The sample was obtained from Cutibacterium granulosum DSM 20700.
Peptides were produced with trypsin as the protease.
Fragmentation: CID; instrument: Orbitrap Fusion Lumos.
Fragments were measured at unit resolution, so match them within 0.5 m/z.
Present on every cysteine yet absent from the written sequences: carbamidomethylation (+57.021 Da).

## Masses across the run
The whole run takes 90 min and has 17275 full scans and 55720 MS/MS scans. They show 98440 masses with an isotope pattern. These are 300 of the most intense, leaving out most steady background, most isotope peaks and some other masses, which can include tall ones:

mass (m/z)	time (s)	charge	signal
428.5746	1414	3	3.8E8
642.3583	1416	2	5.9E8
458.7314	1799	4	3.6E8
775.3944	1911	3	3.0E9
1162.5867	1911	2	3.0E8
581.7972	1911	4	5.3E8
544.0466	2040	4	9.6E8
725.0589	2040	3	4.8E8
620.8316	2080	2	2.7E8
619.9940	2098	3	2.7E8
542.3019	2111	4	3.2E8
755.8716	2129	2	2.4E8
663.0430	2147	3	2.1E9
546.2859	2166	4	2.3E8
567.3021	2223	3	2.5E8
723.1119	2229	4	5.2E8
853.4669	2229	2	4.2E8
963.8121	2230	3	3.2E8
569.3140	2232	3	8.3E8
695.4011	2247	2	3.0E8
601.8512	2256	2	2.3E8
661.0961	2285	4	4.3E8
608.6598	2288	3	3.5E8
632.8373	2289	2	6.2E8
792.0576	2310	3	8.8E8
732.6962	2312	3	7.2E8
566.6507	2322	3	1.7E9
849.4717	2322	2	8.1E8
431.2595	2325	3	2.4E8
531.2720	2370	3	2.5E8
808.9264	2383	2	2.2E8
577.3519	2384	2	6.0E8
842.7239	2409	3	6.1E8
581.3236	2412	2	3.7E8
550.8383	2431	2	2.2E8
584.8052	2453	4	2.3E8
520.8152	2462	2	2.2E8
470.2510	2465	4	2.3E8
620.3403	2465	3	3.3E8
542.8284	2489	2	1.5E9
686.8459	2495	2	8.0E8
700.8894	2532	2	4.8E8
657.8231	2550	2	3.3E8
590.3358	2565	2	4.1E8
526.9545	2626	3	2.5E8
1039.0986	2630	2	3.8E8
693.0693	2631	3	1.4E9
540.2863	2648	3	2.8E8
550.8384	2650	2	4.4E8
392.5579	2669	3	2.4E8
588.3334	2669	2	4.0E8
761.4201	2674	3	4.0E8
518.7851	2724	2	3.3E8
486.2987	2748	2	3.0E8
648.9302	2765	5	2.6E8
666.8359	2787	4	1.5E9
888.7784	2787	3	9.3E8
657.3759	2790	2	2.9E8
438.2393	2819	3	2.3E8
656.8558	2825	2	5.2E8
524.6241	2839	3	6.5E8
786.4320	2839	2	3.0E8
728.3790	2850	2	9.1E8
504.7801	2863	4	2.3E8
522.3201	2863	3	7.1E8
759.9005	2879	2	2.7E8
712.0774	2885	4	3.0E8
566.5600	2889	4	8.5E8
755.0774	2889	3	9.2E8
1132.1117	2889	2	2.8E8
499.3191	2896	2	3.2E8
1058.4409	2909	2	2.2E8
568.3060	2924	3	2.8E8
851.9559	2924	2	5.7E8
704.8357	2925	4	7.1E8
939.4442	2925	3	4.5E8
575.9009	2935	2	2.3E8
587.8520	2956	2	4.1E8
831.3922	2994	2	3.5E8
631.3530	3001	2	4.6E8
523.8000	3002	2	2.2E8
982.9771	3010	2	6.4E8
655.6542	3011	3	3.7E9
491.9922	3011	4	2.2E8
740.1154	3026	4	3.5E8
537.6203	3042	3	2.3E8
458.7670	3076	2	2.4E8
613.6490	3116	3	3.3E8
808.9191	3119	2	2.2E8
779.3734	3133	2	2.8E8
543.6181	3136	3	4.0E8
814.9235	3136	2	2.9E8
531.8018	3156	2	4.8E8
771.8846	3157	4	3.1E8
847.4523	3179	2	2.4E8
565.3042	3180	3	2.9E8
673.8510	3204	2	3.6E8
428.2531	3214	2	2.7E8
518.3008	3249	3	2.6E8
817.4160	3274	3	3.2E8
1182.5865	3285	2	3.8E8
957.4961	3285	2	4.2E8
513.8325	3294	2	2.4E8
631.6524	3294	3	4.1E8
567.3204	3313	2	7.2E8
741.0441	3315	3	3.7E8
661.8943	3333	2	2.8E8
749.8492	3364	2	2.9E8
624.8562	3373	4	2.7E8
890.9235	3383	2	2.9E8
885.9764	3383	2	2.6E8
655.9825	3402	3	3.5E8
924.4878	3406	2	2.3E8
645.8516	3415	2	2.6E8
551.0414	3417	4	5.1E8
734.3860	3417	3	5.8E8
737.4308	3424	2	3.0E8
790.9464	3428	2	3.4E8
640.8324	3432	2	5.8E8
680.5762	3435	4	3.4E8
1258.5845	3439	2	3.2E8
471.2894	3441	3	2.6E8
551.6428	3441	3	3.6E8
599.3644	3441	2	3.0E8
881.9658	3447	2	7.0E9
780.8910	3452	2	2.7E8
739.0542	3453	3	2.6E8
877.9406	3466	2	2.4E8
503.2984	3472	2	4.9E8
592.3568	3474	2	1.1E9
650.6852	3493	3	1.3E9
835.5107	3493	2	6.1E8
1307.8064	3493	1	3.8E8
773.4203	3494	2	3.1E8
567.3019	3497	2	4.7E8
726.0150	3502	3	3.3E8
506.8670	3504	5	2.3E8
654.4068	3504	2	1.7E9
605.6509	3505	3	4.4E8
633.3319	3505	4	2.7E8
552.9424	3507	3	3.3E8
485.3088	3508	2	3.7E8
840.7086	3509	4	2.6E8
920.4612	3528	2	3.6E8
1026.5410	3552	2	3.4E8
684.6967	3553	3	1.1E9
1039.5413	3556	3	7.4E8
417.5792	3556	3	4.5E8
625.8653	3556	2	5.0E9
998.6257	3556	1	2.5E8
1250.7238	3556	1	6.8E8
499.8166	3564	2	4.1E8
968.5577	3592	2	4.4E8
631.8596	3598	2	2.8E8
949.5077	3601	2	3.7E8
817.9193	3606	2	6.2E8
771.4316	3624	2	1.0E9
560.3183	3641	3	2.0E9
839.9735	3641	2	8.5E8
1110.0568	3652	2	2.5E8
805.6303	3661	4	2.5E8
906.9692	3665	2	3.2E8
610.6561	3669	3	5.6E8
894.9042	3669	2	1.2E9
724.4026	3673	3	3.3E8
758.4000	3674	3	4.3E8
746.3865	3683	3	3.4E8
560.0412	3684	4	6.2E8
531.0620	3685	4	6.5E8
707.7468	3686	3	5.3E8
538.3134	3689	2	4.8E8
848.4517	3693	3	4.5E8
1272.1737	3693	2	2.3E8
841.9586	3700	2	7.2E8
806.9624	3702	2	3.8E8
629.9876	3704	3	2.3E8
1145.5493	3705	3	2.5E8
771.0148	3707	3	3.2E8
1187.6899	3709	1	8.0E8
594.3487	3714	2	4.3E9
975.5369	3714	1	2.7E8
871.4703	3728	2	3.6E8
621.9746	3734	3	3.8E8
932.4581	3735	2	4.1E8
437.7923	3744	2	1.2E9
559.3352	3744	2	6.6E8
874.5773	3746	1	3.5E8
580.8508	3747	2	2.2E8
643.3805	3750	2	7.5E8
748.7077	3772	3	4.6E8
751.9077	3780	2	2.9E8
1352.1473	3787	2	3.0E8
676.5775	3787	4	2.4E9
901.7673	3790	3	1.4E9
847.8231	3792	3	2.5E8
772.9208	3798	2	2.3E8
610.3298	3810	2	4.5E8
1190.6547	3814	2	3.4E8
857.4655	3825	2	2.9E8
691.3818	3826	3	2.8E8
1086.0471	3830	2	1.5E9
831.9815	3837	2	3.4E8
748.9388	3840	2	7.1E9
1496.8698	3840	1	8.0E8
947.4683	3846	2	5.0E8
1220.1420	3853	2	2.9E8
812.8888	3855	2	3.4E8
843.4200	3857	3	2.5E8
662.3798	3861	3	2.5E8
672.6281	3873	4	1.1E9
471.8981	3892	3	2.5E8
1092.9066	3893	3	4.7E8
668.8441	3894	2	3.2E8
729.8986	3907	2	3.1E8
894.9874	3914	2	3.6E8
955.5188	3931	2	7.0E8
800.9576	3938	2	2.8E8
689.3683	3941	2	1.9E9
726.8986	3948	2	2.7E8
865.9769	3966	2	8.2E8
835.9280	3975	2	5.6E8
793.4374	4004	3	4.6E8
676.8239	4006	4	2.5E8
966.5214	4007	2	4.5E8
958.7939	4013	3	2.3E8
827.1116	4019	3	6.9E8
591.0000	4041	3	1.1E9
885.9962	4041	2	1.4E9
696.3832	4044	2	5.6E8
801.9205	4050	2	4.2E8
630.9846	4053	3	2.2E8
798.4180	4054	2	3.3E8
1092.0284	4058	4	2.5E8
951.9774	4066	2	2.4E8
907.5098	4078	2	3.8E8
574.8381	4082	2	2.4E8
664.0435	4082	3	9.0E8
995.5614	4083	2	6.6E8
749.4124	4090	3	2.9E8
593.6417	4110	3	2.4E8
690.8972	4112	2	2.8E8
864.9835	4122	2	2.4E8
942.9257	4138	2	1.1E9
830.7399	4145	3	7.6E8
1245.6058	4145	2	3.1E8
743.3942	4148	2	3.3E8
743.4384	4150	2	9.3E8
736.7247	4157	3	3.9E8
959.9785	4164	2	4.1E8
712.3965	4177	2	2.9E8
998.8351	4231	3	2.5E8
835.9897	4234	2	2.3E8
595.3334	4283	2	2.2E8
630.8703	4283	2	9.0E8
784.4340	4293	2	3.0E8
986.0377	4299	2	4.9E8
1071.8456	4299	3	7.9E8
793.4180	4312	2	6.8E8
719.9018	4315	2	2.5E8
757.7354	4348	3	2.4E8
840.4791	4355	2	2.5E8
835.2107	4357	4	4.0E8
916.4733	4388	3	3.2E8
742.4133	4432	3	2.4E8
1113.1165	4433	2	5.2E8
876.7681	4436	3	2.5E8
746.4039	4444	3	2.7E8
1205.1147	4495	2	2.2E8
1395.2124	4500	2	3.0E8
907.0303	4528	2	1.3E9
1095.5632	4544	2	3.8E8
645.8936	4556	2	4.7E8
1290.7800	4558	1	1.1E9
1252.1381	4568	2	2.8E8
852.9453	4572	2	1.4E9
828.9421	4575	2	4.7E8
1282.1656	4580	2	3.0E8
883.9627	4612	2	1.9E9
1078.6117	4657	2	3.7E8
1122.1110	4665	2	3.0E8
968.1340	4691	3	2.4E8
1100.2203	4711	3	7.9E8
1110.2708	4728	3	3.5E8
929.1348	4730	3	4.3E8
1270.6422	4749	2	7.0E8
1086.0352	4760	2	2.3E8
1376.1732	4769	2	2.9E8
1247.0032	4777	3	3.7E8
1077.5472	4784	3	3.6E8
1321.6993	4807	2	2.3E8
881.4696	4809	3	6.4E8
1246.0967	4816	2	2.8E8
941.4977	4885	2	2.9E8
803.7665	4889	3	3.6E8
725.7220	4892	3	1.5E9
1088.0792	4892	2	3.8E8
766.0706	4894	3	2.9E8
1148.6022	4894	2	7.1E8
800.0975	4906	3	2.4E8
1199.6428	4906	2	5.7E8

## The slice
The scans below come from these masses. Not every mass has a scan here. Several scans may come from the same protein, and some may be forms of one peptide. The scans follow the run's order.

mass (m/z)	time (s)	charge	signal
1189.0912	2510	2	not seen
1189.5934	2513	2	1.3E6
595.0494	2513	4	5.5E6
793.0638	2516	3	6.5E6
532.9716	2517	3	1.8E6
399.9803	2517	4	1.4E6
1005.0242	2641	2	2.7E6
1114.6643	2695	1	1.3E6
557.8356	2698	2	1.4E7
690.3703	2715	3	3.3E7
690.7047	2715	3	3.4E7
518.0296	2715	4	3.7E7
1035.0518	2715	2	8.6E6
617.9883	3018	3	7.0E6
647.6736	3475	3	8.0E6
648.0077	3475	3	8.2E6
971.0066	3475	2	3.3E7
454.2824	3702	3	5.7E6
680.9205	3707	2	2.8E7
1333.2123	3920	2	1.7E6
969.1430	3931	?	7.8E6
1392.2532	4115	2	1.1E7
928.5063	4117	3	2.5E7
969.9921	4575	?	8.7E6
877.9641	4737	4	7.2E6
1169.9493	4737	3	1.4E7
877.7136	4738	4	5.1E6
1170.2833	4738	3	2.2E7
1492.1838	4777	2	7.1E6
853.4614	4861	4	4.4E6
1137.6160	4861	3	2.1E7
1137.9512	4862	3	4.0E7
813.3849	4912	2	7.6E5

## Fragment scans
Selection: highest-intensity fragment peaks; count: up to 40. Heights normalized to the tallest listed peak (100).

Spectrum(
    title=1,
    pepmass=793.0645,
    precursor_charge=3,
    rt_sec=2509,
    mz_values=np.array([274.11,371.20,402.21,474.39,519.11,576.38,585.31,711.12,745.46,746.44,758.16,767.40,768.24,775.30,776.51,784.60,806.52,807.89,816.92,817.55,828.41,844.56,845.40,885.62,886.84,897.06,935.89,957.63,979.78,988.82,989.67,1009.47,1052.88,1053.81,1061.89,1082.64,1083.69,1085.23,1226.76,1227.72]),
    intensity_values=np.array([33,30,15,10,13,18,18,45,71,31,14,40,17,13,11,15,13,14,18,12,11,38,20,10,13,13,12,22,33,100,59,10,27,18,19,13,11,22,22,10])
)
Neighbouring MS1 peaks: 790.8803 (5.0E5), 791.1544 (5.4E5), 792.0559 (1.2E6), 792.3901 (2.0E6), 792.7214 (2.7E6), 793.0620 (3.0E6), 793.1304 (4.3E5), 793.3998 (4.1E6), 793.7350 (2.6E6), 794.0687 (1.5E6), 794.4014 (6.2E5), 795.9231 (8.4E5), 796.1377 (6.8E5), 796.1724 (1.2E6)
Top candidate: AALSQHGYHADGPDLVCTLPVR
Conf.: confident
Assigned peaks: y6+ (745.46), b14++ (711.12), b15++ (767.40), y7+ (844.56), y2+ (274.11), y6+ M+1 (746.44), y3+ (371.20), b20++ or y19-H2O++ (1052.88), y8+ (957.63), y11+ (1226.76), y7+ M+1 (845.40), y19++ (1061.89), b11++ (576.38), b16++ (816.92), b16-H2O++ (807.89), b10++ (519.11), y14++ (775.30), b17++ (897.06), b8+ (828.41), y11+ M+1 (1227.72), y16++ (885.62), b14+++ or b9-H2O++ (474.39)

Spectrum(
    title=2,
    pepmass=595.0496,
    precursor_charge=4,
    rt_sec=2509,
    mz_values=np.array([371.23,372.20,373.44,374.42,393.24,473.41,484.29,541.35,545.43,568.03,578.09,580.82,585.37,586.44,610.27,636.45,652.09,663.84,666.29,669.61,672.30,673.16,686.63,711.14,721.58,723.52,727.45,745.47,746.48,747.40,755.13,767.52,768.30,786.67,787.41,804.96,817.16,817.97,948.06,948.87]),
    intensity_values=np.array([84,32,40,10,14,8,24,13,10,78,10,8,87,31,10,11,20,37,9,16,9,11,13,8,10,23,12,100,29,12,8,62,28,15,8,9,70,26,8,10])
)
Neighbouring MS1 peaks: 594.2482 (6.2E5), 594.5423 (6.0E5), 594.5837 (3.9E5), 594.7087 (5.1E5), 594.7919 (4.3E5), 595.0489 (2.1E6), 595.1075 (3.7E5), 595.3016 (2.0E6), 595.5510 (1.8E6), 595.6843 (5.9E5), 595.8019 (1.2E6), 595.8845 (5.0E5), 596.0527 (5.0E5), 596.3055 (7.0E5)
The same neutral mass as scan 1, in a different charge state and at about the same time. The peaks in common include that scan's b14++, b15++, b16++, y3+ and y6+.
Top candidate: AALSQHGYHADGPDLVCTLPVR
Conf.: fairly confident
Assigned peaks: y6+ (745.47), y5+ (585.37), y3+ (371.23), b16++ (817.16), b15++ (767.52), y6++ (373.44), y5+ M+1 (586.44), y6+ M+1 (746.48), y4+ (484.29), y6-H2O+ (727.45), y17+++ (636.45), b14++ (711.14)

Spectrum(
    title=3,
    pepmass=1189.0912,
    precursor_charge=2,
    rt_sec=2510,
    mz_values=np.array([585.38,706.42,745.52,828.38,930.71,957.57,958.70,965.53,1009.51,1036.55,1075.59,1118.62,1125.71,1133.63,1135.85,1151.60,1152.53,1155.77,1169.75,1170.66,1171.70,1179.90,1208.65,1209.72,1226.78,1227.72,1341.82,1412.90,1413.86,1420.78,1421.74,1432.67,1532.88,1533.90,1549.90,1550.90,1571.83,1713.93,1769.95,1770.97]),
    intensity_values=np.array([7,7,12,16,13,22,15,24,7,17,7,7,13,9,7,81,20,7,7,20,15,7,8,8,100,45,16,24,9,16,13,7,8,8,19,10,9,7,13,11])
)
Same neutral mass as scan 1, in a different charge state and at about the same time. Recurring here: scan 1's b8+, y6+, y8+ and y11+.
Top candidate: AALSQHGYHADGPDLVCTLPVR
Conf.: fairly confident
Assigned peaks: y11+ (1226.78), b11+ (1151.60), y11+ M+1 (1227.72), b9+ (965.53), y13+ (1412.90), y8+ (957.57), b11+ M+1 (1152.53), y14+ (1549.90), b10+ (1036.55), b14+ (1420.78), y12+ (1341.82), b8+ (828.38), y8+ M+1 (958.70), y16+ (1769.95), b14+ M+1 (1421.74), y6+ (745.52), y16+ M+1 (1770.97), y14+ M+1 (1550.90), y13+ M+1 (1413.86), b11-H2O+ (1133.63), y11-NH3+ (1209.72), b15+ (1533.90), b12+ (1208.65), y14-NH3+ (1532.88), y5+ (585.38), y10+ (1169.75)

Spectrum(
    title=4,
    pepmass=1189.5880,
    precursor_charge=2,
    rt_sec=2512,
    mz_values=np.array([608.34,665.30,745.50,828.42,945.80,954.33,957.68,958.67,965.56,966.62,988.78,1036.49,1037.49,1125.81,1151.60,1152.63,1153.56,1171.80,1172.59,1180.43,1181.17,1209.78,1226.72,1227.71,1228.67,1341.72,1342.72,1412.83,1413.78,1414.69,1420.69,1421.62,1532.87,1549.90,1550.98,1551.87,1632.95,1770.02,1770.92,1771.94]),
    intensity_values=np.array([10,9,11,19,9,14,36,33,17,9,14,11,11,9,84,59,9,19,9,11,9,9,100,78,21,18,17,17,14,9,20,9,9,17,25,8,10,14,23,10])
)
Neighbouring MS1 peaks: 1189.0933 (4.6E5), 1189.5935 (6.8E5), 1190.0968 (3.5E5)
Top candidate: AALSQHGYHADGPDLVCTLPVR via the M+1 peak
Conf.: fairly confident
Assigned peaks: y11+ (1226.72), b11+ (1151.60), y11+ M+1 (1227.71), b11+ M+1 (1152.63), y8+ (957.68), b14+ (1420.69), b8+ (828.42), y12+ (1341.72), y12+ M+1 (1342.72), y14+ (1549.90), b9+ (965.56), y13+ (1412.83), y17++ (954.33), y16+ (1770.02), y13+ M+1 (1413.78), b10+ (1036.49), precursor-H2O++ (1180.43), y6+ (745.50), b6+ (608.34), b16+ (1632.95), b7+ (665.30), b9+ M+1 (966.62), y11-NH3+ (1209.78), b14+ M+1 (1421.62), y14-NH3+ (1532.87)

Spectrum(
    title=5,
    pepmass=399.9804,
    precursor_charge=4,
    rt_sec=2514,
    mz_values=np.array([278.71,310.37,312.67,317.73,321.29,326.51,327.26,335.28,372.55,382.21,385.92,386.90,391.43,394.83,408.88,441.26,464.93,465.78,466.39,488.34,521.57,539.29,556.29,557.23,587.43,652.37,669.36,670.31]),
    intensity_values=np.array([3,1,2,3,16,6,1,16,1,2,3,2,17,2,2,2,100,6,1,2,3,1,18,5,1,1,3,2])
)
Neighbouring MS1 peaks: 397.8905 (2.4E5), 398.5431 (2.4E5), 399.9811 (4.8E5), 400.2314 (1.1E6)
Top candidate: LRGNDLFGHVTLVR
Conf.: confident
Assigned peaks: y8++ (464.93), b5+ (556.29), y7++ (391.43), b6++ (335.28), b5+ M+1 (557.23), y9++ (521.57), b6+ (669.36), b5++ (278.71), b7++ (408.88), y7-H2O++ (382.21), b6+ M+1 (670.31)

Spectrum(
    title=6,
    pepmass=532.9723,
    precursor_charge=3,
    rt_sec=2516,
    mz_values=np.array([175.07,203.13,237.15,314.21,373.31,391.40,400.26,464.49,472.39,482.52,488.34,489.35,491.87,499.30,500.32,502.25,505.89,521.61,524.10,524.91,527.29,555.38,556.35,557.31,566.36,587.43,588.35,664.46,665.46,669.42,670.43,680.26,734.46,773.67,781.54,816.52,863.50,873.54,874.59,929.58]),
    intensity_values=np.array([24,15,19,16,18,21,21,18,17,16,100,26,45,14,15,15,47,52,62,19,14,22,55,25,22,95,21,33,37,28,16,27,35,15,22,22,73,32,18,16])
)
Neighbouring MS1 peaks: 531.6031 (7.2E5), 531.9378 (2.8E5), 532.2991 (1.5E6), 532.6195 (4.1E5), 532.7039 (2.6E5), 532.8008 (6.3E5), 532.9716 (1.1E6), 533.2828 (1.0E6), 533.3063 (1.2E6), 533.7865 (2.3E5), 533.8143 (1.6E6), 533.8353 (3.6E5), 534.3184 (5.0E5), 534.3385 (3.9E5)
Same neutral mass as scan 5, in a different charge state and at about the same time. Shared peaks include that scan's b5+, b6+, y7++ and y9++.
Top candidate: LRGNDLFGHVTLVR
Conf.: confident
Assigned peaks: y4+ (488.34), y5+ (587.43), b5+ (556.35), y9++ (521.61), b9++ (505.89), y12++ (664.46), b8+ (873.54), b6+ (669.42), y4+ M+1 (489.35), b5+ M+1 (557.31), y1+ (175.07), b7+ (816.52), y7+ (781.54), b10++ (555.38), y5+ M+1 (588.35), y7++ (391.40), b8+ M+1 (874.59), b6+ M+1 (670.43), precursor-H2O+++ (527.29)

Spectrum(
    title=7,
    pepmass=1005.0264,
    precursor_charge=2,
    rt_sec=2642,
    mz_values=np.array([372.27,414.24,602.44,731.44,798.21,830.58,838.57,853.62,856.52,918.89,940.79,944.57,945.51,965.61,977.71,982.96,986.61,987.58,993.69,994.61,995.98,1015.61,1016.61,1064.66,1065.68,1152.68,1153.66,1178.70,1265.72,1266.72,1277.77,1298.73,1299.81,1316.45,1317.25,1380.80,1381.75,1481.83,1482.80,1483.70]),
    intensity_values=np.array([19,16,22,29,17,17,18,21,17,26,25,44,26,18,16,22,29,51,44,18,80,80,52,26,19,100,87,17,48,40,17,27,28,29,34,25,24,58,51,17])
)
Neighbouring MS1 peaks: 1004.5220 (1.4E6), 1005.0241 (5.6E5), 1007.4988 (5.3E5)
Top candidate: unknown

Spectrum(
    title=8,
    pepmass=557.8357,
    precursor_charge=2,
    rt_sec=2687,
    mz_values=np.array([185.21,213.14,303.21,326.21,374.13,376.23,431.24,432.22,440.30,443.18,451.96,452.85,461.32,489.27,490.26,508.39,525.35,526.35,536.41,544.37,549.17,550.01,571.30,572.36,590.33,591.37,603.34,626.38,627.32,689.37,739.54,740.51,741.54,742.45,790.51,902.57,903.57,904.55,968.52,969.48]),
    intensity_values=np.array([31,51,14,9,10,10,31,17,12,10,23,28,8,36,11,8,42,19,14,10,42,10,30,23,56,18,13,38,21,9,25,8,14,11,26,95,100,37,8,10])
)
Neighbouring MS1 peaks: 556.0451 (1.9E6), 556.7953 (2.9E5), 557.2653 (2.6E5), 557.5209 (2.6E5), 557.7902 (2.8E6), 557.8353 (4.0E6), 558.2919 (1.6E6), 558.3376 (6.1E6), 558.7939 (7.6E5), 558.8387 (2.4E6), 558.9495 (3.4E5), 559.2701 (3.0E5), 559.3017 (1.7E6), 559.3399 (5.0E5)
Top candidate: IVYLTPVGPR
Conf.: fairly confident
Assigned peaks: y8+ (902.57), b5+ (590.33), b2+ (213.14), precursor-H2O++ (549.17), y5+ (525.35), y6+ (626.38), b4+ (489.27), a2+ (185.21), y7+ (739.54), y8++ (451.96), y5+ M+1 (526.35), b5+ M+1 (591.37), b4+ M+1 (490.26), b3+ (376.23), y7+ M+1 (740.51), a4+ (461.32)

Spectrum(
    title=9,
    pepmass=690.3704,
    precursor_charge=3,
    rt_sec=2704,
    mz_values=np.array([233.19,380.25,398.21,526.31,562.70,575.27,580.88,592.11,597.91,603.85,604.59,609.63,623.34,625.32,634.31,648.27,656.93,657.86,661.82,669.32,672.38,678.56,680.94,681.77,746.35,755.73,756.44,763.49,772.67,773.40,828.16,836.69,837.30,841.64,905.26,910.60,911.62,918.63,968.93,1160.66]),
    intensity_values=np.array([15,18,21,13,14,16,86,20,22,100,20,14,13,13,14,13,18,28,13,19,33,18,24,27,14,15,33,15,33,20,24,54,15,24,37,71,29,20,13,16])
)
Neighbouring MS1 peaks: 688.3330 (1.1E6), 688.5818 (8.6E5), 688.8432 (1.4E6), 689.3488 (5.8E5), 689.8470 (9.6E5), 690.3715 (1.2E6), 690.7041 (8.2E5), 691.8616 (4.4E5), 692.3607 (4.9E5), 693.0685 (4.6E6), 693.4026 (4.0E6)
Top candidate: LFHQTVGLRDEWAQLQK
Conf.: fairly confident
Assigned peaks: y15+++ (603.85), y14++ (836.69), y15++ (905.26), y11++ (672.38), y6-NH3+ (756.44), y13++ (772.67), b14++ (841.64), b3+ (398.21), y6+ (773.40), b3-H2O+ (380.25), b10-H2O++ (575.27), y13-H2O++ (763.49), a2+ (233.19), b4+ (526.31)

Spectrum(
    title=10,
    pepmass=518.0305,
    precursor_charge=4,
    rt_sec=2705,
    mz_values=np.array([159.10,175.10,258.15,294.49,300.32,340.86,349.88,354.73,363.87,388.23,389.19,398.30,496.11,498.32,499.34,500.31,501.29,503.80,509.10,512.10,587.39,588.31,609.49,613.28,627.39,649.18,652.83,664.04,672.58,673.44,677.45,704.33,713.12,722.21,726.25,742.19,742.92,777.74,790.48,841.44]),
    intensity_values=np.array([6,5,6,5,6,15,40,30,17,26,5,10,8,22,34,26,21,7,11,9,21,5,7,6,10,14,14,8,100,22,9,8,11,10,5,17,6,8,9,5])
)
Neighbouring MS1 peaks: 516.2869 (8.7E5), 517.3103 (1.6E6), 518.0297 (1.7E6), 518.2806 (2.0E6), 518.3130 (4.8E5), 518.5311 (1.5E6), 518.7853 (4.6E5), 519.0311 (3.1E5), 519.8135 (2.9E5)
Same neutral mass as scan 9, in a different charge state and at about the same time. Shared peaks include that scan's b3+, b14++ and y11++.
Top candidate: LFHQTVGLRDEWAQLQK
Conf.: confident
Assigned peaks: y11++ (672.58), y4-NH3+ (499.34), y3+ (388.23), y4-H2O+ or a4+ (498.32), y5+ or y9++ (587.39), b12++ (742.19), b6++ (363.87), b11++ (649.18), y16+++ (652.83), y12-H2O++ (713.12), y12++ (722.21), b5+ (627.39), b3+ (398.30), b13++ (777.74), b5-H2O+ (609.49), y2-NH3+ (258.15), immonium W (159.10), b14++ (841.44), y3+ M+1 (389.19), b6+ (726.25), y5++ (294.49)

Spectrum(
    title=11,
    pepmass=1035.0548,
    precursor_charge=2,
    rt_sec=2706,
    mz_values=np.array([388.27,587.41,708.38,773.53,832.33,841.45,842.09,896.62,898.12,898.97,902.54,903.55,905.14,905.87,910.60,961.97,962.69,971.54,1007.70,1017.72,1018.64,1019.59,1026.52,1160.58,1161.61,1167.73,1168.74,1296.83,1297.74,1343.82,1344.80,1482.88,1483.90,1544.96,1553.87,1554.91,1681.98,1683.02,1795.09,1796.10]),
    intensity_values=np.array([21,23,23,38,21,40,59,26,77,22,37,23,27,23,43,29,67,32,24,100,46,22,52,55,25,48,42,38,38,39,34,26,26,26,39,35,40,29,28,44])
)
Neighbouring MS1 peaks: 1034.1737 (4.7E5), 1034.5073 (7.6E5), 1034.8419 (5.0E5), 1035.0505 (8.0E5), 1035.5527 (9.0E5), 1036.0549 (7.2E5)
Same neutral mass as scan 9, at another charge and at about the same time. Recurring here: that scan's b14++, y6+ and y15++.
Top candidate: LFHQTVGLRDEWAQLQK
Conf.: confident
Assigned peaks: y8+ (1017.72), b15++ (898.12), precursor-H2O++ (1026.52), b10+ (1167.73), y8+ M+1 (1018.64), b10+ M+1 (1168.74), b14++ (841.45), b14+ (1681.98), b13+ (1553.87), y11+ (1343.82), y6+ (773.53), b11+ M+1 (1297.74), b11+ (1296.83), y7+ (902.54), b13+ M+1 (1554.91), y11+ M+1 (1344.80), b14+ M+1 (1683.02), b16++ (961.97), b15+ (1795.09), y15++ (905.14), b12+ (1482.88), b8+ (896.62), b12+ M+1 (1483.90), b6-H2O+ (708.38), y7+ M+1 (903.55), y5+ (587.41), y3+ (388.27)

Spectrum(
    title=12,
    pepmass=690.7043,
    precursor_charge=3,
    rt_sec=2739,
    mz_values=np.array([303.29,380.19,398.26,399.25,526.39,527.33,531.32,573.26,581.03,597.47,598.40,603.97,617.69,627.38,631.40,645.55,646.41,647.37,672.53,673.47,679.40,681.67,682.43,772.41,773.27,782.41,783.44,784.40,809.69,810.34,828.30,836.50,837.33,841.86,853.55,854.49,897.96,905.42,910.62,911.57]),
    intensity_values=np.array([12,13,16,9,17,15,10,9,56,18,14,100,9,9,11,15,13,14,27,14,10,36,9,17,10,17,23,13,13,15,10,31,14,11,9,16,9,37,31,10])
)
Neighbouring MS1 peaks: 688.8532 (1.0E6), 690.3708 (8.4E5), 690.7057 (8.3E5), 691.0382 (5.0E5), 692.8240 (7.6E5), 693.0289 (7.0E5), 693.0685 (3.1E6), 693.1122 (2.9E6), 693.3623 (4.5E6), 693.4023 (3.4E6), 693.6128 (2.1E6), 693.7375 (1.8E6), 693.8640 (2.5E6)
Top candidate: LFHQTVGLRDEWAQLQK via the M+1 peak
Conf.: confident
Assigned peaks: y15+++ (603.97), y15++ (905.42), y14++ (836.50), y11++ (672.53), b7+ (783.44), b4+ (526.39), y13++ (772.41), b3+ (398.26), b7+ M+1 (784.40), b3-H2O+ (380.19), b15++ (897.96), b5+ (627.38)

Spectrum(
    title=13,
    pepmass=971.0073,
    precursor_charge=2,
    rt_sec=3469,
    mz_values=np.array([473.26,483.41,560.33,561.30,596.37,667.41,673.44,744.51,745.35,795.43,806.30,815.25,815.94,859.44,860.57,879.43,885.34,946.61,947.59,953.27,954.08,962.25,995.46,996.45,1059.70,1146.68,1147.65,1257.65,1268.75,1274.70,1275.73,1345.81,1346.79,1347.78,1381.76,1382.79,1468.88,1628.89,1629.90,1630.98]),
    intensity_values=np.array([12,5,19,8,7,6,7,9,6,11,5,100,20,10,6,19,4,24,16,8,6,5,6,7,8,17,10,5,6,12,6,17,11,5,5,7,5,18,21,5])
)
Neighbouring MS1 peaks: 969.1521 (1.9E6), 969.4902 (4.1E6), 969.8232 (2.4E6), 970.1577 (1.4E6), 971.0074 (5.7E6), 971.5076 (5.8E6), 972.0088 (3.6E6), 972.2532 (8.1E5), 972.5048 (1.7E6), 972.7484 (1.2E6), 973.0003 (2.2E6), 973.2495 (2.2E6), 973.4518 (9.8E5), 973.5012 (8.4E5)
Top candidate: LAQPGEAQSLSDALSGQLR
Conf.: confident
Assigned peaks: y16++ (815.25), y9+ (946.61), y16+ M+1 (1629.90), y5+ (560.33), y17++ (879.43), y16+ (1628.89), y11+ (1146.68), y13+ (1345.81), y9+ M+1 (947.59), y4+ (473.26), y12+ (1274.70), b8+ (795.43), y13+ M+1 (1346.79), y8+ (859.44), y11+ M+1 (1147.65), y7+ (744.51), y10+ (1059.70), y5+ M+1 (561.30), y6+ (673.44), b6+ (596.37), y8+ M+1 (860.57), b13+ (1268.75), y12+ M+1 (1275.73), b10+ (995.46), b7+ (667.41), b14+ (1381.76), b15+ (1468.88), precursor-H2O++ (962.25), y12-NH3+ (1257.65)

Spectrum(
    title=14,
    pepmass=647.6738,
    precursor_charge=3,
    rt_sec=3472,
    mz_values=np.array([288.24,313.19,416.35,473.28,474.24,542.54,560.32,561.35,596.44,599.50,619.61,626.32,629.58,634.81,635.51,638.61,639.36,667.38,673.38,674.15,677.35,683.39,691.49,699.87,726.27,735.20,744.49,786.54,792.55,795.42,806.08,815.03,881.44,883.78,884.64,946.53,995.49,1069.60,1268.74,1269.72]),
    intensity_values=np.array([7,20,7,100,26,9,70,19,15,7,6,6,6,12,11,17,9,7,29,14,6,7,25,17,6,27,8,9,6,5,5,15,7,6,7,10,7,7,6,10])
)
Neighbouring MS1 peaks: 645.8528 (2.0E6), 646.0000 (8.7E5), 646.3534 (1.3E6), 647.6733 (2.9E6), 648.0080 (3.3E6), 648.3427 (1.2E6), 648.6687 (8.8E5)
The same neutral mass as scan 13, at another charge and at about the same time. The peaks in common include that scan's b10+, b13+, y4+, y5+, y6+, y7+, y9+ and y16++.
Top candidate: LAQPGEAQSLSDALSGQLR
Conf.: confident
Assigned peaks: y4+ (473.28), y5+ (560.32), y6+ (673.38), b15++ (735.20), y4+ M+1 (474.24), b14++ (691.49), b3+ (313.19), y5+ M+1 (561.35), b6+ (596.44), y16++ (815.03), b13++ (634.81), y9+ (946.53), a7+ (639.36), y7+ (744.49), y3+ (416.35), b12++ (599.50), b7+ (667.38), y2+ (288.24), b10+ (995.49), b13+ (1268.74), y16-H2O++ (806.08), b8+ (795.42)

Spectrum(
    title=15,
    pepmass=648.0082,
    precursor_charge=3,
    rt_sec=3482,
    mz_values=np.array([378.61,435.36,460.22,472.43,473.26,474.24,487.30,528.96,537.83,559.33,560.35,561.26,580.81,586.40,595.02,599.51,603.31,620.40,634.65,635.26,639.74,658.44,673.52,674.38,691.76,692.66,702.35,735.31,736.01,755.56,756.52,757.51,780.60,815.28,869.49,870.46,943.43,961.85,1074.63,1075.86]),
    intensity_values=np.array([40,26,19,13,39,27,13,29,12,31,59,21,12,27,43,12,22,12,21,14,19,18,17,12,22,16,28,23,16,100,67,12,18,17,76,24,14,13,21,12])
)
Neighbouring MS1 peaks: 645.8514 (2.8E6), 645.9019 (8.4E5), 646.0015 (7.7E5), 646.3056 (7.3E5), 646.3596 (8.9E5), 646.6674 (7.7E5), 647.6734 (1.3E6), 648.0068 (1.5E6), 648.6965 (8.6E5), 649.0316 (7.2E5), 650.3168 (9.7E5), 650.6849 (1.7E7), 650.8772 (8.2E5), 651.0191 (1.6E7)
Top candidate: LAQPGEAQSLSDALSGQLR via the M+1 peak
Conf.: leaning
Assigned peaks: y5+ (560.35), y4+ (473.26), b15++ (735.31), b14++ (691.76), y5+ M+1 (561.26), y16++ (815.28), y6+ or y13++ (673.52), b13++ (635.26), b12++ (599.51)

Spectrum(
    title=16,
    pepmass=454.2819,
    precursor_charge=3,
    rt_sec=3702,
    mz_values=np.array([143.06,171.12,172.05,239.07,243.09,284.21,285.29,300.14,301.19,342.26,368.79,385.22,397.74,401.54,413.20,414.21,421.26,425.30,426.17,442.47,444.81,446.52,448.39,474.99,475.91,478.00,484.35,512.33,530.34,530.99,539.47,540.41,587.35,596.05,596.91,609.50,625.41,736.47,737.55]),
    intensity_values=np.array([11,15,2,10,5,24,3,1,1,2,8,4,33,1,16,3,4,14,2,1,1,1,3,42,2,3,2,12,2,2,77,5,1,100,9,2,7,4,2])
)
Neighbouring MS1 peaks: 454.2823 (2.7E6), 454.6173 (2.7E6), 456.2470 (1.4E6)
Top candidate: GLLEVLPLTHIR
Conf.: confident
Assigned peaks: y10++ (596.05), y9++ (539.47), y8++ (474.99), y10+++ (397.74), b3+ (284.21), b4+ (413.20), b2+ (171.12), y3+ (425.30), b5+ (512.33), a2+ (143.06), y6++ (368.79), b6+ (625.41), a4+ (385.22), y6+ (736.47), precursor-H2O+++ (448.39), b4+ M+1 (414.21), y9-H2O++ (530.34), y6+ M+1 (737.55), a5+ (484.35), y3+ M+1 (426.17)

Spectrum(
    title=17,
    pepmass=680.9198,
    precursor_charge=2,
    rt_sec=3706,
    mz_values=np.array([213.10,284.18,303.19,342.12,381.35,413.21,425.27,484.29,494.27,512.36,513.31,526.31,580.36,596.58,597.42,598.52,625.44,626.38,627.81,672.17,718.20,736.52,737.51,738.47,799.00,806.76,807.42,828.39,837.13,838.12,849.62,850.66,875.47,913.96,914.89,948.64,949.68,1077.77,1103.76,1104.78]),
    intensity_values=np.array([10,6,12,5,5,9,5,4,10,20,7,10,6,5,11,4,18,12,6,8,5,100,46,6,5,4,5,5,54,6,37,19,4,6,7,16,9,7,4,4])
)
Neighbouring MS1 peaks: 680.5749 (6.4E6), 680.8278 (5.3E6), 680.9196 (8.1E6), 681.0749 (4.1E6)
Same neutral mass as scan 16, at another charge and at about the same time. Shared peaks include scan 16's b3+, b4+, b5+, b6+, y3+ and y6+.
Top candidate: GLLEVLPLTHIR
Conf.: confident
Assigned peaks: y6+ (736.52), y6+ M+1 (737.51), y7+ (849.62), b5+ (512.36), y7+ M+1 (850.66), b6+ (625.44), y8+ (948.64), a6+ (597.42), b5-H2O+ (494.27), y4+ (526.31), b4+ (413.21), y8+ M+1 (949.68), precursor-H2O++ (672.17), y9+ (1077.77), b5+ M+1 (513.31), b3+ (284.18), y3+ (425.27), a5+ (484.29)

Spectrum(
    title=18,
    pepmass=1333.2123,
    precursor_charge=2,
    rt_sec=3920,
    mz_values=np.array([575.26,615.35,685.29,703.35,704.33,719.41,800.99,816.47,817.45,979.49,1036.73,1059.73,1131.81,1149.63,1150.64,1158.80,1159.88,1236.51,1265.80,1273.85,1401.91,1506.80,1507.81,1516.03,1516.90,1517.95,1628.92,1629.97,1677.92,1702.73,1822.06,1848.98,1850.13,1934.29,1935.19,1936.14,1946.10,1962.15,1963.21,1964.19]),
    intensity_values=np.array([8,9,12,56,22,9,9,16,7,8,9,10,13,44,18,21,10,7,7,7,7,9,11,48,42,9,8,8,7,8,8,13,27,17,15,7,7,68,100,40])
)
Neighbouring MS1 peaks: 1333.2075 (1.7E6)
Top candidate: VIVFRPIYAVGGQDLGYLPGSEGEK via the M+1 peak
Conf.: fairly confident
Competing matches: VIVFRPIYAVGGQ(deam)DLGYLPGSEGEK (doubtful)
Assigned peaks for the leading candidate: b18+ M+1 (1963.21), b18+ (1962.15), y7+ (703.35), b14+ (1516.03), y11+ (1149.63), b14+ M+1 (1516.90), y7+ M+1 (704.33), b10+ (1158.80), y11+ M+1 (1150.64), y8+ (816.47), b17+ (1848.98), y7-H2O+ (685.29), b9+ (1059.73), b10+ M+1 (1159.88), y10+ (1036.73), b5+ (615.35), y15+ (1506.80), b15+ M+1 (1629.97), y9+ (979.49), b15+ (1628.92), y18-H2O+ (1822.06), y8+ M+1 (817.45)

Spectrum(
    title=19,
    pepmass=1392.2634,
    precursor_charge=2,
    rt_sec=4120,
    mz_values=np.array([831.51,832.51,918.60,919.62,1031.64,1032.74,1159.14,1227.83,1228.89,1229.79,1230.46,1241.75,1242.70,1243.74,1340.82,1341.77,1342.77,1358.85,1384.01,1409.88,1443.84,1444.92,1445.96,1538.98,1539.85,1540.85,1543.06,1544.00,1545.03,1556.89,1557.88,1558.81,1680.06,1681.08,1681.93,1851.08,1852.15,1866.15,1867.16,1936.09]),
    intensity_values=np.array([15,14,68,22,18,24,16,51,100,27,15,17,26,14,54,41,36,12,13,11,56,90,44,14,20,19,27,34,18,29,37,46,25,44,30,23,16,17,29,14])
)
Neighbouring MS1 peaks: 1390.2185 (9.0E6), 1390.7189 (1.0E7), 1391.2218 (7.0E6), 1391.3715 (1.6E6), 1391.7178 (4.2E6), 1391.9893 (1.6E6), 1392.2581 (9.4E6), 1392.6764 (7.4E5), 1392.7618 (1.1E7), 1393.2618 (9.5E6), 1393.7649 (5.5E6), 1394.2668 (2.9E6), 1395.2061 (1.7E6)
Top candidate: TTFTQGIGQGLHVSEPVISPTFVLVR
Conf.: fairly confident
Assigned peaks: y8+ (918.60), y13+ (1443.84), b13+ (1340.82), y11+ (1227.83), b13+ M+1 (1341.77), b15+ (1556.89), y14+ (1543.06), y15+ (1680.06), y8+ M+1 (919.62), b15-NH3+ (1539.85), b15-NH3+ M+1 (1540.85), y9+ (1031.64), b12+ (1241.75), b18+ (1866.15), y7+ (831.51), b19-NH3+ (1936.09), b14-H2O+ (1409.88)

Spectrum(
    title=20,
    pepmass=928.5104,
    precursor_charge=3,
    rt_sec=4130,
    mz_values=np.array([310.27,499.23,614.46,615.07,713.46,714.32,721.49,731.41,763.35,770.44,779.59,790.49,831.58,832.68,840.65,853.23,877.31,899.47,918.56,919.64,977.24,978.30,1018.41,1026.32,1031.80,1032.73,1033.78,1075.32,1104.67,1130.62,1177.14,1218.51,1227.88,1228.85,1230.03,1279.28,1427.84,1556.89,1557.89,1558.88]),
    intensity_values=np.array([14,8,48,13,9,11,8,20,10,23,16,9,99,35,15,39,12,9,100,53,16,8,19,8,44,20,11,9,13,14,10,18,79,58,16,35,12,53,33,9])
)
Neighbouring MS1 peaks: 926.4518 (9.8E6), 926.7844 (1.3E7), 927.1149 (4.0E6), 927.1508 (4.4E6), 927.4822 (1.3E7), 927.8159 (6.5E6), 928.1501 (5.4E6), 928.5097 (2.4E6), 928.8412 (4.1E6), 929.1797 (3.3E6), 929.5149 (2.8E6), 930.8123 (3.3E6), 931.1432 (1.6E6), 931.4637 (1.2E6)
The same neutral mass as scan 19, in a different charge state and at about the same time. Shared peaks include scan 19's b15+, y7+, y8+, y9+ and y11+.
Top candidate: TTFTQGIGQGLHVSEPVISPTFVLVR
Conf.: fairly confident
Assigned peaks: y8+ (918.56), y7+ (831.58), y11+ (1227.88), y11+ M+1 (1228.85), b15+ (1556.89), y8+ M+1 (919.64), y11++ (614.46), y9+ (1031.80), y7+ M+1 (832.68), b15+ M+1 (1557.89), y9+ M+1 (1032.73), b7-H2O+ (731.41), y19++ (1018.41), b19++ (977.24), y15++ (840.65), b11+ (1104.67), b17++ (877.31), b14+ (1427.84), y13-H2O++ (713.46), a7+ (721.49)

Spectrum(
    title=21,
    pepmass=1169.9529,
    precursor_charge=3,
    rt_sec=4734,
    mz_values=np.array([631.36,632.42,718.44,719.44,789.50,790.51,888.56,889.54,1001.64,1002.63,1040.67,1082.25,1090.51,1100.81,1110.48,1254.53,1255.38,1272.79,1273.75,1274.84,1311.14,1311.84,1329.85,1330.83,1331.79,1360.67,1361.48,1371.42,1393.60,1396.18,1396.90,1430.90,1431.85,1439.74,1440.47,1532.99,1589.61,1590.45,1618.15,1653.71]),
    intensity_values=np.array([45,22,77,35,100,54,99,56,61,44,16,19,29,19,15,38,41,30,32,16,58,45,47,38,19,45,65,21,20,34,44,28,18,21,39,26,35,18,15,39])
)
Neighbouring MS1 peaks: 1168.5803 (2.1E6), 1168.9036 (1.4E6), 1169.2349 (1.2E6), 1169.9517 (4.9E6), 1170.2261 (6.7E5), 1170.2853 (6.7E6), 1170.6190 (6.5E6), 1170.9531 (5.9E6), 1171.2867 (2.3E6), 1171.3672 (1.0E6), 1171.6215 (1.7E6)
Top candidate: VVVPTTEAMHTLGEVLASELTGGDVIVASGELGAGK
Conf.: fairly confident
Assigned peaks: y9+ (789.50), y10+ (888.56), y8+ (718.44), y11+ (1001.64), b26++ (1311.14), y10+ M+1 (889.54), y9+ M+1 (790.51), y15+ (1329.85), b27++ (1360.67), y7+ (631.36), y11+ M+1 (1002.63), b25++ (1254.53), y15+ M+1 (1330.83), y8+ M+1 (719.44), b28++ (1396.18), y14+ (1272.79), b21++ (1090.51), y16+ (1430.90), y7+ M+1 (632.42), b29++ (1439.74), y12+ (1100.81), y16+ M+1 (1431.85)

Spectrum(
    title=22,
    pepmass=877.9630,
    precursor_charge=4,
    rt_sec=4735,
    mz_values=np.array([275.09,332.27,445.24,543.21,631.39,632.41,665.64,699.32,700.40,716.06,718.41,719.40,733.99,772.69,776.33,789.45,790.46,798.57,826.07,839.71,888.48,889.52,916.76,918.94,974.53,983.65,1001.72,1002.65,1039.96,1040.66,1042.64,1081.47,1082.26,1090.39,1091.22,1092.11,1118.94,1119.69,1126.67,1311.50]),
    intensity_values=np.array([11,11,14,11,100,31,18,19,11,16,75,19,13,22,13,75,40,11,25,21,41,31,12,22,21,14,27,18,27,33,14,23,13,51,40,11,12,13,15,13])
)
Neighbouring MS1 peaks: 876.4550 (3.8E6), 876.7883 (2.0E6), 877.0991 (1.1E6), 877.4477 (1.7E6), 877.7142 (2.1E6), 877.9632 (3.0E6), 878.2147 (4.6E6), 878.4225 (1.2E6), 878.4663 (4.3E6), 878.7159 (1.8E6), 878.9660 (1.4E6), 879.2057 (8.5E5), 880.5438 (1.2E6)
Top candidate: VVVPTTEAMHTLGEVLASELTGGDVIVASGELGAGK via the M+1 peak
Conf.: fairly confident
Assigned peaks: y7+ (631.39), y9+ (789.45), y8+ (718.41), b21++ (1090.39), y10+ (888.48), y9+ M+1 (790.46), y7+ M+1 (632.41), y11+ (1001.72), b20++ (1039.96), y17++ (772.69), b18++ (918.94), b16++ (839.71), y8+ M+1 (719.40), y15++ (665.64), y11+ M+1 (1002.65), y16++ (716.06), y5+ (445.24), b22++ (1118.94), y4+ (332.27), y3+ (275.09)

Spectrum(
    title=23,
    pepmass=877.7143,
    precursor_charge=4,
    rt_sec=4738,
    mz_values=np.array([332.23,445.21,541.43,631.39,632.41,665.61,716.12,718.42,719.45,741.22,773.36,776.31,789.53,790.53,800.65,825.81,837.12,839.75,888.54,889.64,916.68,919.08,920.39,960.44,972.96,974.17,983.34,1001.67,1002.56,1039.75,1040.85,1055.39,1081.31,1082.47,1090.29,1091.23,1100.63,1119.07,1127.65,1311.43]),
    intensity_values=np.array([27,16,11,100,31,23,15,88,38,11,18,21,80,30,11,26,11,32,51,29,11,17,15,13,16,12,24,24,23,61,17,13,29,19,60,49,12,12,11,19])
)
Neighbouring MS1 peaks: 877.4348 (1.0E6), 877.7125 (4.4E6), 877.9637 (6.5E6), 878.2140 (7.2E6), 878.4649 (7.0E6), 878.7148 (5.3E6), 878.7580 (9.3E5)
The same neutral mass as scan 21, at another charge and at about the same time. Recurring here: scan 21's b21++, y7+, y8+, y9+, y10+, y11+ and y12+.
Top candidate: VVVPTTEAMHTLGEVLASELTGGDVIVASGELGAGK
Conf.: fairly confident
Assigned peaks: y7+ (631.39), y8+ (718.42), y9+ (789.53), b20++ (1039.75), b21++ (1090.29), y10+ (888.54), y8+ M+1 (719.45), b16++ (839.75), y7+ M+1 (632.41), y9+ M+1 (790.53), y10+ M+1 (889.64), b21-H2O++ (1081.31), y4+ (332.23), b19++ (983.34), y11+ (1001.67), y15++ (665.61), y21++ (972.96), y5+ or y10++ (445.21), y16++ (716.12), b22++ (1119.07), y12+ (1100.63), y18++ (837.12)

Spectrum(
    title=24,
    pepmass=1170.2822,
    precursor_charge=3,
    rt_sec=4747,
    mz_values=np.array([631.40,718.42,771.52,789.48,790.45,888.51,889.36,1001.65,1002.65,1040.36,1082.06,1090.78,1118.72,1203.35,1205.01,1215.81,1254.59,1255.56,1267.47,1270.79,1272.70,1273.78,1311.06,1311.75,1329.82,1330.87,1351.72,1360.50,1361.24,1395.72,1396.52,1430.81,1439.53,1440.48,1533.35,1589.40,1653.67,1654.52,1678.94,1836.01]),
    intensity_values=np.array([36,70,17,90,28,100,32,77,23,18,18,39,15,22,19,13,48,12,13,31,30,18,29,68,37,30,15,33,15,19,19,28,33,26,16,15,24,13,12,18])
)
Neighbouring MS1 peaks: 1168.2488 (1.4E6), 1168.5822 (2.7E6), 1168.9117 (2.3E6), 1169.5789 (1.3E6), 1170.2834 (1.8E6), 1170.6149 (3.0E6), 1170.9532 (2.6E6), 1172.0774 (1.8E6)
Top candidate: VVVPTTEAMHTLGEVLASELTGGDVIVASGELGAGK via the M+1 peak
Conf.: fairly confident
Assigned peaks: y10+ (888.51), y9+ (789.48), y11+ (1001.65), y8+ (718.42), y15-H2O+ (1311.75), b25++ (1254.59), y15+ (1329.82), y7+ (631.40), b27++ (1360.50), b29++ (1439.53), y10+ M+1 (889.36), y14+ (1272.70), y15+ M+1 (1330.87), b26++ (1311.06), y9+ M+1 (790.45), y16+ (1430.81), y11+ M+1 (1002.65), b24++ (1205.01), b28++ (1395.72), b18+ (1836.01), y14+ M+1 (1273.78), y9-H2O+ (771.52), b22++ (1118.72), y13+ (1215.81)

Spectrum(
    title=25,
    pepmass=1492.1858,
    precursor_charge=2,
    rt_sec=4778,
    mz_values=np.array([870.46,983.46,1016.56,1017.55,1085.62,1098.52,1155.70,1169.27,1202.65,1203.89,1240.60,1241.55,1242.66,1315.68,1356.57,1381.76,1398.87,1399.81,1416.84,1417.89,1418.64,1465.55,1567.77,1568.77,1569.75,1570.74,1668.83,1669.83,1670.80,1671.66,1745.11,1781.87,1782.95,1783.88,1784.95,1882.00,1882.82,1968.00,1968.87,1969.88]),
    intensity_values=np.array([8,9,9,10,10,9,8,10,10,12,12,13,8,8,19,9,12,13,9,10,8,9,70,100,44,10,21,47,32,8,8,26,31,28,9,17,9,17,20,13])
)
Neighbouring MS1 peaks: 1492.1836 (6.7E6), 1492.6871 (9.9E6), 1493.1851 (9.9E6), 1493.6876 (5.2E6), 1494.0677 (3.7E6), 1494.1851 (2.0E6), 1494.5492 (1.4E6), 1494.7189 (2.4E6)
Top candidate: WQGVDLGFLSVLTPDDAADTSEDADMSK
Conf.: fairly confident
Assigned peaks: y15+ (1567.77), y17+ M+1 (1782.95), y17+ (1781.87), y16+ (1668.83), y19+ M+1 (1968.87), y19+ (1968.00), b13-NH3+ (1399.81), b13-H2O+ (1398.87), y12+ (1240.60), b11+ (1202.65), b10-H2O+ (1085.62), y9+ (983.46), y10+ (1098.52), b13+ (1416.84), b9+ (1016.56), b12+ (1315.68)

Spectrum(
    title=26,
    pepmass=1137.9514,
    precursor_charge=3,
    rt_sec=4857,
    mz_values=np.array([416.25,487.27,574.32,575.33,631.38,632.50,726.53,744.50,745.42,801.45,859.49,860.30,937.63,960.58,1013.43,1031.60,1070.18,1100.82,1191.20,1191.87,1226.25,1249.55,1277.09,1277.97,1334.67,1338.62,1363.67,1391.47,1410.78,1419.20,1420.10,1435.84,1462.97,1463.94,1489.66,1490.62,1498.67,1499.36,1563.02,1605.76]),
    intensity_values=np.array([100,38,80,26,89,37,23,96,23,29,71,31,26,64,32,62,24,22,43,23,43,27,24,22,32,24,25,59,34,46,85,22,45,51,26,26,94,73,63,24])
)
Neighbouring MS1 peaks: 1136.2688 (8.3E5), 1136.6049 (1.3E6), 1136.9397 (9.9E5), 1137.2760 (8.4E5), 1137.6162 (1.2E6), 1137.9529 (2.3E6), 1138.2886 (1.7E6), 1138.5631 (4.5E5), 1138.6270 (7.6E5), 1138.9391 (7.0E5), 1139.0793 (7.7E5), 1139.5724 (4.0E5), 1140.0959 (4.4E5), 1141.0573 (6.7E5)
Top candidate: SVIVAPGNDHEPIALALLAGAEQ(deam)LATDLGSAQLR
Conf.: tentative
Competing matches: SVIVAPGNDHEPIALALLAGAEQLATDLGSAQLR via the M+1 peak (doubtful); SVIVAPGN(deam)DHEPIALALLAGAEQLATDLGSAQLR (doubtful)
Assigned peaks for the leading candidate: y3+ (416.25), y7+ (744.50), b31++ (1498.67), y6+ (631.38), b29++ (1420.10), y5+ (574.32), y8+ (859.49), y9+ (960.58), b32++ (1563.02), y10+ (1031.60), b28++ (1391.47), b24++ (1191.20), y4+ (487.27), y6+ M+1 (632.50), b29-H2O++ (1410.78), b27++ (1334.67), y8+ M+1 (860.30), y16++ (801.45), y5+ M+1 (575.33), b31-H2O++ (1489.66), b22++ (1070.18), b26++ (1277.09), y7+ M+1 (745.42), y7-H2O+ (726.53)

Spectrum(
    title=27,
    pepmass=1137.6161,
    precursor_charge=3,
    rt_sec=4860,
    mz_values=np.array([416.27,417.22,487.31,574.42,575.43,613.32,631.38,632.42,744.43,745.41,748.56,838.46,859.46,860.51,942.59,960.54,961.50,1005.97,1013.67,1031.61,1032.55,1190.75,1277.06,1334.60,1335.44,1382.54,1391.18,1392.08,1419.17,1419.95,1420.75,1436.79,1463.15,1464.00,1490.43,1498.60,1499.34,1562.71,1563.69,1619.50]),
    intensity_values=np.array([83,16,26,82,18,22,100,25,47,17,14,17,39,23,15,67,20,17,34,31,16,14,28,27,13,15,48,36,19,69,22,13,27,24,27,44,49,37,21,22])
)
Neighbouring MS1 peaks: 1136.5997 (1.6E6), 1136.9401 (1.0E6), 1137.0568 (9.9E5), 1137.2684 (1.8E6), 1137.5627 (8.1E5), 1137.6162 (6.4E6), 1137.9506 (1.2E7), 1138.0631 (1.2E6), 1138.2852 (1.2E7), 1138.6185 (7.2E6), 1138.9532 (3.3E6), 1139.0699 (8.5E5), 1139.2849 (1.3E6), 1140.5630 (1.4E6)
Top candidate: SVIVAPGNDHEPIALALLAGAEQLATDLGSAQLR
Conf.: fairly confident
Assigned peaks: y6+ (631.38), y3+ (416.27), y5+ (574.42), y9+ (960.54), b28++ (1391.18), y7+ (744.43), b31++ (1498.60), y8+ (859.46), b32++ (1562.71), y10+ (1031.61), b26++ (1277.06), b27++ (1334.60), y4+ (487.31), y6+ M+1 (632.42), y8+ M+1 (860.51), y6-H2O+ (613.32), y9+ M+1 (961.50), b29++ (1419.17), y5+ M+1 (575.43), y20++ or b21++ (1005.97), y7+ M+1 (745.41), y3+ M+1 (417.22), y10+ M+1 (1032.55), y9-H2O+ (942.59), b15-H2O++ (748.56), b24++ (1190.75)

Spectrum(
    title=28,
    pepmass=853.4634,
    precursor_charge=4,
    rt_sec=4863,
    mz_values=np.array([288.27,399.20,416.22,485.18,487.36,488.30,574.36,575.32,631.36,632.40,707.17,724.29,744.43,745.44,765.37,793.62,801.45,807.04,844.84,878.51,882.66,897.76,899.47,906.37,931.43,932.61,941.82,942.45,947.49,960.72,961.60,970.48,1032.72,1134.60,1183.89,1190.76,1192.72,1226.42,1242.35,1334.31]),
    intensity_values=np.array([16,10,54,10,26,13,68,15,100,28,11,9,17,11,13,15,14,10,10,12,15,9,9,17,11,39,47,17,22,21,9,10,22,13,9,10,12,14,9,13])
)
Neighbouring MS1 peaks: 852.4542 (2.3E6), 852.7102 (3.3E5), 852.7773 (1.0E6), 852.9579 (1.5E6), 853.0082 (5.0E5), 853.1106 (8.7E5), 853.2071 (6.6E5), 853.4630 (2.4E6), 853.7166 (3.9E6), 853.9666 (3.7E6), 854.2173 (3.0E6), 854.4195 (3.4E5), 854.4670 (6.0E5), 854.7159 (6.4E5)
Same neutral mass as scan 27, at another charge and at about the same time. Recurring here: that scan's b24++, b27++, y3+, y4+, y5+, y6+ and y7+.
Top candidate: SVIVAPGNDHEPIALALLAGAEQLATDLGSAQLR
Conf.: fairly confident
Assigned peaks: y6+ (631.36), y5+ (574.36), y3+ (416.22), b19++ (941.82), b19-H2O++ (932.61), y6+ M+1 (632.40), y4+ (487.36), y21-H2O++ (1032.72), b18++ (906.37), y7+ (744.43), y2+ (288.27), y5+ M+1 (575.32), b25++ (1226.42), y15++ (765.37), b27++ (1334.31), b23++ (1134.60), b20++ (970.48), b4+ (399.20), b24++ (1190.76)

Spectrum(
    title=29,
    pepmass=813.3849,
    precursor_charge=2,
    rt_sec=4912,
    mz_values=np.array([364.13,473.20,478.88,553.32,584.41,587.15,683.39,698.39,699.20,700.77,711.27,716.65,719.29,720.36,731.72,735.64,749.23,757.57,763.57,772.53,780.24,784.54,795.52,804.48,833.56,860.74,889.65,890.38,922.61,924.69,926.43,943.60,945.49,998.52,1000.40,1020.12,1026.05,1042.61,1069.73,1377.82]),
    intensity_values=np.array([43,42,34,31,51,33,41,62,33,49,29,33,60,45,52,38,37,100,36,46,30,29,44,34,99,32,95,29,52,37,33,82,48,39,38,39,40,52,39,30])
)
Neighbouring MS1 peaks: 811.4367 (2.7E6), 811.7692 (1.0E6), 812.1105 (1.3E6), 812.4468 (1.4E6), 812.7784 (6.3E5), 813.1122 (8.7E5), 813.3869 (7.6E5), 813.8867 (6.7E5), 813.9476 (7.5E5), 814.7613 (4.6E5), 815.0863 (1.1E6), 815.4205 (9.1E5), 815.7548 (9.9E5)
Top candidate: SQIAALVTSMMEDMV
Conf.: fairly confident
Assigned peaks: y8+ (943.60), y9+ (1042.61), b6+ (584.41), y3+ (364.13), b7+ (683.39), precursor-H2O++ (804.48), b13+ (1377.82), b8+ (784.54)

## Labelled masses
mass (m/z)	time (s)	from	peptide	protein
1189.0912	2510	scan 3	AALSQHGYHADGPDLVCTLPVR	tRNA threonylcarbamoyladenosine biosynthesis protein TsaE (U1EX81)
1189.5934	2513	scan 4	AALSQHGYHADGPDLVCTLPVR via the M+1 peak	tRNA threonylcarbamoyladenosine biosynthesis protein TsaE (U1EX81)
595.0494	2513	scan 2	AALSQHGYHADGPDLVCTLPVR	tRNA threonylcarbamoyladenosine biosynthesis protein TsaE (U1EX81)
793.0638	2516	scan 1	AALSQHGYHADGPDLVCTLPVR	tRNA threonylcarbamoyladenosine biosynthesis protein TsaE (U1EX81)
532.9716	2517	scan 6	LRGNDLFGHVTLVR	ATP-binding protein (A0A9X5LTL9)
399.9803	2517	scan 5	LRGNDLFGHVTLVR	ATP-binding protein (A0A9X5LTL9)
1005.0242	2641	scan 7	unknown	-
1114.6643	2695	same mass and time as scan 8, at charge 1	IVYLTPVGPR	tRNA threonylcarbamoyladenosine biosynthesis protein TsaE (U1EX81)
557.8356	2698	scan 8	IVYLTPVGPR	tRNA threonylcarbamoyladenosine biosynthesis protein TsaE (U1EX81)
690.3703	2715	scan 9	LFHQTVGLRDEWAQLQK	Glutamine--tRNA ligase (A0A9X5LUW8)
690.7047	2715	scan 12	LFHQTVGLRDEWAQLQK via the M+1 peak	Glutamine--tRNA ligase (A0A9X5LUW8)
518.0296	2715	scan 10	LFHQTVGLRDEWAQLQK	Glutamine--tRNA ligase (A0A9X5LUW8)
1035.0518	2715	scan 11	LFHQTVGLRDEWAQLQK	Glutamine--tRNA ligase (A0A9X5LUW8)
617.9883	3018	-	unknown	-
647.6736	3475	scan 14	LAQPGEAQSLSDALSGQLR	tRNA threonylcarbamoyladenosine biosynthesis protein TsaE (U1EX81)
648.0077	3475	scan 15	LAQPGEAQSLSDALSGQLR via the M+1 peak (uncertain)	tRNA threonylcarbamoyladenosine biosynthesis protein TsaE (U1EX81), if the peptide is right
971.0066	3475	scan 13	LAQPGEAQSLSDALSGQLR	tRNA threonylcarbamoyladenosine biosynthesis protein TsaE (U1EX81)
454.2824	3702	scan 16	GLLEVLPLTHIR	ATP-binding protein (A0A9X5LTL9)
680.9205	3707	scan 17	GLLEVLPLTHIR	ATP-binding protein (A0A9X5LTL9)
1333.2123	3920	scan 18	VIVFRPIYAVGGQDLGYLPGSEGEK via the M+1 peak	ATP-binding protein (A0A9X5LTL9)
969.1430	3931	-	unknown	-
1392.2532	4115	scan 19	TTFTQGIGQGLHVSEPVISPTFVLVR	tRNA threonylcarbamoyladenosine biosynthesis protein TsaE (U1EX81)
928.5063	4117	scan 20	TTFTQGIGQGLHVSEPVISPTFVLVR	tRNA threonylcarbamoyladenosine biosynthesis protein TsaE (U1EX81)
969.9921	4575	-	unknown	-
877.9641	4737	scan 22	VVVPTTEAMHTLGEVLASELTGGDVIVASGELGAGK via the M+1 peak	tRNA threonylcarbamoyladenosine biosynthesis protein TsaE (U1EX81)
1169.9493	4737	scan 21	VVVPTTEAMHTLGEVLASELTGGDVIVASGELGAGK	tRNA threonylcarbamoyladenosine biosynthesis protein TsaE (U1EX81)
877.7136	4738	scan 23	VVVPTTEAMHTLGEVLASELTGGDVIVASGELGAGK	tRNA threonylcarbamoyladenosine biosynthesis protein TsaE (U1EX81)
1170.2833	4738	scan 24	VVVPTTEAMHTLGEVLASELTGGDVIVASGELGAGK via the M+1 peak	tRNA threonylcarbamoyladenosine biosynthesis protein TsaE (U1EX81)
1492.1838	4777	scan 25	WQGVDLGFLSVLTPDDAADTSEDADMSK	tRNA threonylcarbamoyladenosine biosynthesis protein TsaE (U1EX81)
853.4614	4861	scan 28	SVIVAPGNDHEPIALALLAGAEQLATDLGSAQLR	tRNA threonylcarbamoyladenosine biosynthesis protein TsaE (U1EX81)
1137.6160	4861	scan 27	SVIVAPGNDHEPIALALLAGAEQLATDLGSAQLR	tRNA threonylcarbamoyladenosine biosynthesis protein TsaE (U1EX81)
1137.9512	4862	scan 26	SVIVAPGNDHEPIALALLAGAEQ(deam)LATDLGSAQLR (modification uncertain)	tRNA threonylcarbamoyladenosine biosynthesis protein TsaE (U1EX81)
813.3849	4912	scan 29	SQIAALVTSMMEDMV	ATP-binding protein (A0A9X5LTL9)

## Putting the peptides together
- Scans 1, 2, 3, 4, 8, 13, 14, 19, 20, 21, 22, 23, 24, 25, 26, 27 and 28: 7 peptides of tRNA threonylcarbamoyladenosine biosynthesis protein TsaE (H641_06093, U1EX81). These scans cover residues 18-36, 166-199, 215-298 and 370-407 of its 410 residues. Scan 15 may belong here too.
- Scans 5, 6, 16, 17, 18 and 29: 4 peptides of ATP-binding protein (L860_03290, A0A9X5LTL9). These scans cover residues 290-314, 342-353, 415-428 and 432-446 of its 446 residues.